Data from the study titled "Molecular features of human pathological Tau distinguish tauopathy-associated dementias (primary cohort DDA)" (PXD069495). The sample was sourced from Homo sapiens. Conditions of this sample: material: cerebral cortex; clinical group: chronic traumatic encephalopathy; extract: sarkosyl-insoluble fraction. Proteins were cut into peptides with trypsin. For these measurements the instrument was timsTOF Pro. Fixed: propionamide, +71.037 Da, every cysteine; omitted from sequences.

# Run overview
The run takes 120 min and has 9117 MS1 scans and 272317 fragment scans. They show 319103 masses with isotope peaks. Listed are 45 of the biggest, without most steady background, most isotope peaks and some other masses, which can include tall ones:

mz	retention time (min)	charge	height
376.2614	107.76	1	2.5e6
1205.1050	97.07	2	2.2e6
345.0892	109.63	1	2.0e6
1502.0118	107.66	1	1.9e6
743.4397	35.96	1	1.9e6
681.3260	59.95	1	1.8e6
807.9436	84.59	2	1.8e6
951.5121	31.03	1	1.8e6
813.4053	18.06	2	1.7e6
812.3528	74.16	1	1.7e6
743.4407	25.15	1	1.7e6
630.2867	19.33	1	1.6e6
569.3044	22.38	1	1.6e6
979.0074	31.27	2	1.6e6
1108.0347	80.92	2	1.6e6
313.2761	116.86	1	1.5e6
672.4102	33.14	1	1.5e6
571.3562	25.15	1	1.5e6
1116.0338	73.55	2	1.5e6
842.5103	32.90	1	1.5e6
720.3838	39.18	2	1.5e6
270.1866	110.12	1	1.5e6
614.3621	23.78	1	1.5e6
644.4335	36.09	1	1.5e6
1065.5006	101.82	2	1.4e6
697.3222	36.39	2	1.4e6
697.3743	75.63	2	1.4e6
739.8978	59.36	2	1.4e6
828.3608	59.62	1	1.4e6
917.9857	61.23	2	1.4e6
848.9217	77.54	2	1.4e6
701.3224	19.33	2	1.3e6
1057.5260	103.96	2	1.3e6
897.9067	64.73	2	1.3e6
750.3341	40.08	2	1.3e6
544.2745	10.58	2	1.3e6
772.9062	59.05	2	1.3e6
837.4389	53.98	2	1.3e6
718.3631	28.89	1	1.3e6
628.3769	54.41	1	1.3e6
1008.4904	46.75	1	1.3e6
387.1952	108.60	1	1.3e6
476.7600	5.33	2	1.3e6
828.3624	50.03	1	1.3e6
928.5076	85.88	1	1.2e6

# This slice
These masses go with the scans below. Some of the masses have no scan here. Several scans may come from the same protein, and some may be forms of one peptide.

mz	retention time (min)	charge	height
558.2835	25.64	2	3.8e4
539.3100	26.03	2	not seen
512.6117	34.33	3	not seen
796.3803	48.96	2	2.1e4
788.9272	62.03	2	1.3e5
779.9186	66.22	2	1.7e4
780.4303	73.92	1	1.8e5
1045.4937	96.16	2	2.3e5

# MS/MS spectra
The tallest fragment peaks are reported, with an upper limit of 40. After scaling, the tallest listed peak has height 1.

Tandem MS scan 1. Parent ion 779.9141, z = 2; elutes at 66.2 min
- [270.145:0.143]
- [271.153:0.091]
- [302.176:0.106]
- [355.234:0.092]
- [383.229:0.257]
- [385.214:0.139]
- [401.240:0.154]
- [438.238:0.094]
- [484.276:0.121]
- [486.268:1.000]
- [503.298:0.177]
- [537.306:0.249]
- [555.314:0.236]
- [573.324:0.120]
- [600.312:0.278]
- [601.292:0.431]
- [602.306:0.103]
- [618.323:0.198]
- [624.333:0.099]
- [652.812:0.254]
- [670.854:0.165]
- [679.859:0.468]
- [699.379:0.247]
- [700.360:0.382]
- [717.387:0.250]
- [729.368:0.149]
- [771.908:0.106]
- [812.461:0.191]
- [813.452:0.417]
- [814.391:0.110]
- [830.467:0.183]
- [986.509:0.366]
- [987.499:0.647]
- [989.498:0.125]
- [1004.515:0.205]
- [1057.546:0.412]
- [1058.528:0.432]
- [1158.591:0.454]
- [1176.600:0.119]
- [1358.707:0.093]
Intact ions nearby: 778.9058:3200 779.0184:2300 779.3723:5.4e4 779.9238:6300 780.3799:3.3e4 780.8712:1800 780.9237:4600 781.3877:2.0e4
First choice: VTSLTACLVD(-18.01)QSLR (75%)
Peak labels: 503.298 y4, 600.312 y5, 699.379 y6, 812.461 y7, 986.509 y8, 1057.546 y9, 1158.591 y10, 1358.707 y12, 679.859 y12²⁺, 401.240 b4, 573.324 b6, 486.268 y4-NH3, 670.854 y12-H2O²⁺, 270.145 b3-H2O, 383.229 b4-H2O, 484.276 b5-H2O, 555.314 b6-H2O, 729.368 b7-H2O, 438.238 LVD(-18.01)Q internal

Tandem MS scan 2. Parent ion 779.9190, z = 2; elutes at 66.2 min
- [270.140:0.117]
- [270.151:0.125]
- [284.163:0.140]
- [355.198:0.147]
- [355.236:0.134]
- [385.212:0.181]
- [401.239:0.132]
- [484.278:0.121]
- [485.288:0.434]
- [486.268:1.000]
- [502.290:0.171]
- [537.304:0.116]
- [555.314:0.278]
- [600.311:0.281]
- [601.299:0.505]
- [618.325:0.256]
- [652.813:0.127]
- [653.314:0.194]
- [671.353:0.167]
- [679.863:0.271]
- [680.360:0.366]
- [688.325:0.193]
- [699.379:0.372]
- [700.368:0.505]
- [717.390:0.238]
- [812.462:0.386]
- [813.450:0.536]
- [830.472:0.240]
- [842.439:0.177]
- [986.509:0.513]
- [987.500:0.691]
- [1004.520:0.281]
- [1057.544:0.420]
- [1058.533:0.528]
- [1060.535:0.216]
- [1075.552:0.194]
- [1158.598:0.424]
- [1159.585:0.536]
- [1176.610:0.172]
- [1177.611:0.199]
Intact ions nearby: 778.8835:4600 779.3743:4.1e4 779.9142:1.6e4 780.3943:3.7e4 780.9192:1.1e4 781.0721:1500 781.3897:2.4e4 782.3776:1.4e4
First choice: not identified

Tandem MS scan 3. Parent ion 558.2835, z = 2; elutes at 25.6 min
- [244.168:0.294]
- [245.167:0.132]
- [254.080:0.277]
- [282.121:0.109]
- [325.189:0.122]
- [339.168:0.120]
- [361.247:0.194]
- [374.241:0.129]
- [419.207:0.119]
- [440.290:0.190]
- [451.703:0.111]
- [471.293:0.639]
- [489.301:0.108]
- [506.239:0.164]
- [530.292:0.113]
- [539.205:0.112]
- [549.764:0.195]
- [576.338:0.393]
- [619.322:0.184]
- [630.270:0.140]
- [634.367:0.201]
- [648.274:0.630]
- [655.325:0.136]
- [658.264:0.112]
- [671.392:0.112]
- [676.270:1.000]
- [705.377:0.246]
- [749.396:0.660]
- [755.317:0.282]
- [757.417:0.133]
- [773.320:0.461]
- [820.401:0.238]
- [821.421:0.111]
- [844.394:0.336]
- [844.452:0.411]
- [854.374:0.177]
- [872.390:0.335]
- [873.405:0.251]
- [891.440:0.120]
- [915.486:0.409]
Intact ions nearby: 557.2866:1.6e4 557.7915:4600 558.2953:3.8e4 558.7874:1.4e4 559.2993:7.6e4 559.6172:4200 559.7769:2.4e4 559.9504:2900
First choice: (-18.01)-ELADESQTLK (70%)
Peak labels: 361.247 y3, 489.301 y4, 576.338 y5, 705.377 y6, 820.401 y7, 891.440 y8, 755.317 b7, 471.293 y4-H2O, 549.764 precursor-NH3²⁺

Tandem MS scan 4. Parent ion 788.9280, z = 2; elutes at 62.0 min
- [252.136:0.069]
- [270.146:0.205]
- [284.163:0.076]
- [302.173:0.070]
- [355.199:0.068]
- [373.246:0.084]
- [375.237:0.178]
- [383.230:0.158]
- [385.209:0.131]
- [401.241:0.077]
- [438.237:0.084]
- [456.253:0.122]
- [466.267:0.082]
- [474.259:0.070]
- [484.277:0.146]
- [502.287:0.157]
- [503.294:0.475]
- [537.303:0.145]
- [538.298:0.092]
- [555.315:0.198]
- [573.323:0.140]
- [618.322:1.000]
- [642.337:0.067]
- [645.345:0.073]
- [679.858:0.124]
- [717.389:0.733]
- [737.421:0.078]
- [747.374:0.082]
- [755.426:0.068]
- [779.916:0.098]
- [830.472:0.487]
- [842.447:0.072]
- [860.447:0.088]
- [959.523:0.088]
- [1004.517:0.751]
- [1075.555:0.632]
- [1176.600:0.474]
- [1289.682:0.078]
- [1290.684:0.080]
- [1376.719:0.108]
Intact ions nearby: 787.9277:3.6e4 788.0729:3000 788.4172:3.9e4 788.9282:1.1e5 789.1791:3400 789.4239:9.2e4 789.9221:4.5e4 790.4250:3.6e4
First choice: VTSLTACLVDQSLR (99%)
Peak labels: 375.237 y3, 503.294 y4, 618.322 y5, 717.389 y6, 830.472 y7, 1004.517 y8, 1075.555 y9, 1176.600 y10, 1289.682 y11, 645.345 y11²⁺, 1376.719 y12, 401.241 b4, 502.287 b5, 573.323 b6, 747.374 b7, 860.447 b8, 959.523 b9, 679.858 y12-H2O²⁺, 270.146 b3-H2O, 383.230 b4-H2O, 484.277 b5-H2O, 555.315 b6-H2O, 842.447 b8-H2O, 373.246 a4, 779.916 precursor-H2O²⁺, 284.163 TSL-H2O internal, 302.173 TSL internal, 1290.684 y11 13C

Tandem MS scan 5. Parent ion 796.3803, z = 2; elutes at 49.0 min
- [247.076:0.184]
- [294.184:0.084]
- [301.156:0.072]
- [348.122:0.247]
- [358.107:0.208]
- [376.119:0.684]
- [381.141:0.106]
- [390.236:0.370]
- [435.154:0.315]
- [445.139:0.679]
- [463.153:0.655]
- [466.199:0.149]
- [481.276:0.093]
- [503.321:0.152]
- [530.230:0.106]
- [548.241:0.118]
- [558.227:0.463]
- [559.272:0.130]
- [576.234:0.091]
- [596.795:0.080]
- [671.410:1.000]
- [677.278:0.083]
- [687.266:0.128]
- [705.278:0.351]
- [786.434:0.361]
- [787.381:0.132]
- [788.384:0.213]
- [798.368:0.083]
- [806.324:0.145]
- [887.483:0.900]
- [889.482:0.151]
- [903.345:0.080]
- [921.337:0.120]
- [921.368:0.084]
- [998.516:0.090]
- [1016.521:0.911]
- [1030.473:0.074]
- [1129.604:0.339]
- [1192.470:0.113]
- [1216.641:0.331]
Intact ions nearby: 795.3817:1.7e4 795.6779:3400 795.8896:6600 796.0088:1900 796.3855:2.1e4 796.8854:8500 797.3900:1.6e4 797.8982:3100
First choice: (+27.99)-MSESLETDPAITAAK (85%)
Peak labels: 390.236 y4, 503.321 y5, 671.410 y7, 786.434 y8, 887.483 y9, 1016.521 y10, 1129.604 y11, 1216.641 y12, 247.076 b2, 376.119 b3, 463.153 b4, 576.234 b5, 705.278 b6, 806.324 b7, 921.337 b8, 998.516 y10-H2O, 358.107 b3-H2O, 445.139 b4-H2O, 558.227 b5-H2O, 687.266 b6-H2O, 903.345 b8-H2O, 348.122 a3, 435.154 a4, 548.241 a5, 677.278 a6, 787.381 precursor-H2O²⁺

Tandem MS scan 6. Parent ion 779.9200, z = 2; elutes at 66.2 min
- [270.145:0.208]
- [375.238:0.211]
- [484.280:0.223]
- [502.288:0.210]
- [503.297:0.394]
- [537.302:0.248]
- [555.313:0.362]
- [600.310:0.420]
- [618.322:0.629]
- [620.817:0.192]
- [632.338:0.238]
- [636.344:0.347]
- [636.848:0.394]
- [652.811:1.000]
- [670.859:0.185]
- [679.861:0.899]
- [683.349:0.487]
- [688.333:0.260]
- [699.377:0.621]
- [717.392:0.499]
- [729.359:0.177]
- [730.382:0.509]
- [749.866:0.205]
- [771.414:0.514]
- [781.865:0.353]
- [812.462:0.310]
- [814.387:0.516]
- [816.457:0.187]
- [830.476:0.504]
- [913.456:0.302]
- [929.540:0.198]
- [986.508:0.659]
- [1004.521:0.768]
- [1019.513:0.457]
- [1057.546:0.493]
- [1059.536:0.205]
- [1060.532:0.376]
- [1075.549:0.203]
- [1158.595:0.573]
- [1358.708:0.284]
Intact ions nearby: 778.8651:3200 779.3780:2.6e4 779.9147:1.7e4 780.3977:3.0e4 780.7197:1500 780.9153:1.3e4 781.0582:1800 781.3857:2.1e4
First choice: VTSLT(-18.01)ACLVDQSLR (30%); else VTSLTACLVD(-18.01)QSLR (10%)
Peak labels, taking the likeliest candidate: 375.238 y3, 503.297 y4, 618.322 y5, 717.392 y6, 830.476 y7, 1004.521 y8, 1075.549 y9, 1158.595 y10, 636.344 y11²⁺, 1358.708 y12, 679.861 y12²⁺, 730.382 y13²⁺, 484.280 b5, 555.313 b6, 729.359 b7, 600.310 y5-H2O, 699.377 y6-H2O, 812.462 y7-H2O, 986.508 y8-H2O, 1057.546 y9-H2O, 670.859 y12-H2O²⁺, 270.145 b3-H2O, 537.302 b6-H2O, 771.414 precursor-NH3²⁺, 636.848 y11²⁺ 13C

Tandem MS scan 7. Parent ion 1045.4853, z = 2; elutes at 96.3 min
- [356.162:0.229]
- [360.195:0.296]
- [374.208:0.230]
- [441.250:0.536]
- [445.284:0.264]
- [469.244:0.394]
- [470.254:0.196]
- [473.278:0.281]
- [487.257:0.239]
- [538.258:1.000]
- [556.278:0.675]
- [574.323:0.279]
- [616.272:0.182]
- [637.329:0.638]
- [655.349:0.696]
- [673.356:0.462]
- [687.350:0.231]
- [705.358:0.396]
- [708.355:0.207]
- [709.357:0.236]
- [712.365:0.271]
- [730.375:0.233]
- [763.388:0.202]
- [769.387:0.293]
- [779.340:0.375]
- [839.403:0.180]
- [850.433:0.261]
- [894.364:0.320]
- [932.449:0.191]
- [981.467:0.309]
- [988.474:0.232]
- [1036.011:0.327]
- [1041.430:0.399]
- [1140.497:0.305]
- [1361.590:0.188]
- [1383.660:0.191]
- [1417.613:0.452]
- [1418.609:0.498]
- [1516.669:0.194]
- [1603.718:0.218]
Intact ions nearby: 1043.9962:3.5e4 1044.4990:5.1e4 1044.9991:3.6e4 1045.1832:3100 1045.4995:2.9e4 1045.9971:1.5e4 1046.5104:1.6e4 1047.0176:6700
First choice: EPFLSVGGYVFDYDYYR (99%)
Peak labels: 616.272 y4, 779.340 y5, 894.364 y6, 1041.430 y7, 1140.497 y8, 1417.613 y11, 1516.669 y12, 1603.718 y13, 932.449 y15²⁺, 487.257 b4, 673.356 b6, 730.375 b7, 356.162 b3-H2O, 469.244 b4-H2O, 556.278 b5-H2O, 655.349 b6-H2O, 712.365 b7-H2O, 769.387 b8-H2O, 1418.609 y11 13C

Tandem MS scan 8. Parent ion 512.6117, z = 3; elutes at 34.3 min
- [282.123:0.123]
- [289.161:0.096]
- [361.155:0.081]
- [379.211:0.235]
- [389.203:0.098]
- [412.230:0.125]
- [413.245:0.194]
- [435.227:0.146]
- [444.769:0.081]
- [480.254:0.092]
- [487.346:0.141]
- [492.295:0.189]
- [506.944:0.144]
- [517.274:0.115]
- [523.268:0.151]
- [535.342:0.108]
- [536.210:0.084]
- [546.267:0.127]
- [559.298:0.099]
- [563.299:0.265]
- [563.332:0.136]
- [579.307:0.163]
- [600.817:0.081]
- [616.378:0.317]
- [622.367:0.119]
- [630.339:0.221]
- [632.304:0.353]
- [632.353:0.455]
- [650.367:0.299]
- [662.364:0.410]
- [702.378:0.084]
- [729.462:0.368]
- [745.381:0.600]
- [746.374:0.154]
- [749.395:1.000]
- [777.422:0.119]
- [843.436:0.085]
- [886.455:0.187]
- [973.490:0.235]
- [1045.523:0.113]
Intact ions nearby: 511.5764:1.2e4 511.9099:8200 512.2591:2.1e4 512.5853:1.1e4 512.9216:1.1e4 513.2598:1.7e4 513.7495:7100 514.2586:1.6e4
First choice: HGLAIASHSVCLTR (99%)
Peak labels: 563.299 y4, 662.364 y5, 749.395 y6, 886.455 y7, 973.490 y8, 579.307 y10²⁺, 379.211 b4, 492.295 b5, 563.332 b6, 650.367 b7, 546.267 y4-NH3, 435.227 y7-NH3²⁺, 632.353 b7-H2O, 622.367 a7, 361.155 SVC internal

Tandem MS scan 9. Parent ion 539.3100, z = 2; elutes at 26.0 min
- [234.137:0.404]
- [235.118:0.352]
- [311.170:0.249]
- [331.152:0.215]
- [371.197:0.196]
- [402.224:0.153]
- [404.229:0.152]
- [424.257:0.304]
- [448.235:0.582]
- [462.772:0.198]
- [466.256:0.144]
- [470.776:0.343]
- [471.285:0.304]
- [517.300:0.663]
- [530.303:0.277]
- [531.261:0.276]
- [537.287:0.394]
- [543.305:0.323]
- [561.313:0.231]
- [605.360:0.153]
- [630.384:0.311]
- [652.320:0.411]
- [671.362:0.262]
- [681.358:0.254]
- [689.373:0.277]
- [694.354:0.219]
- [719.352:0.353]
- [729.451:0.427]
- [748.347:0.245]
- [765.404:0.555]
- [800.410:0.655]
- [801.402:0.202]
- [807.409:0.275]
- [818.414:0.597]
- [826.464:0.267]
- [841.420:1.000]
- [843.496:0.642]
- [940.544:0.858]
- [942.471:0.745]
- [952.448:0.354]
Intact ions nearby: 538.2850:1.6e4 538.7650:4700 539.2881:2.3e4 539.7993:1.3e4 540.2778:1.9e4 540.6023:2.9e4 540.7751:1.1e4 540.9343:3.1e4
First choice: HPNVIQELK (99%)
Peak labels: 517.300 y4, 630.384 y5, 729.451 y6, 843.496 y7, 940.544 y8, 470.776 y8²⁺, 235.118 b2, 448.235 b4, 561.313 b5, 689.373 b6, 818.414 b7, 466.256 b8²⁺, 826.464 y7-NH3, 331.152 b3-H2O, 543.305 b5-H2O, 671.362 b6-H2O, 800.410 b7-H2O, 801.402 b7-NH3, 530.303 precursor-H2O²⁺, 311.170 PNV internal, 424.257 PNVI internal, 681.358 PNVIQE internal

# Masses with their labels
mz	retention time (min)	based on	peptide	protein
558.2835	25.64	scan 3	(-18.01)-ELADESQTLK (uncertain)	NSFL1C, if the peptide is right
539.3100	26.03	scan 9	HPNVIQELK	CNNM1 (or a close relative)
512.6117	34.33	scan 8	HGLAIASHSVCLTR	CNNM1
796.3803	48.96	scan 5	(+27.99)-MSESLETDPAITAAK	RAB3C
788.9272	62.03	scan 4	VTSLTACLVDQSLR	THY1
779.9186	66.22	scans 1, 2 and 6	VTSLTACLVD(-18.01)QSLR (uncertain)	THY1, if the peptide is right
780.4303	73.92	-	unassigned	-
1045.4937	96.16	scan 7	EPFLSVGGYVFDYDYYR	RALYL

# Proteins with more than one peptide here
- Scans 8 and 9: 2 peptides of Metal transporter CNNM1 (CNNM1, Q9NRU3). These scans cover residues 350-363 and 640-648 of its 951 residues. 1 of the peptides could also come from a close relative.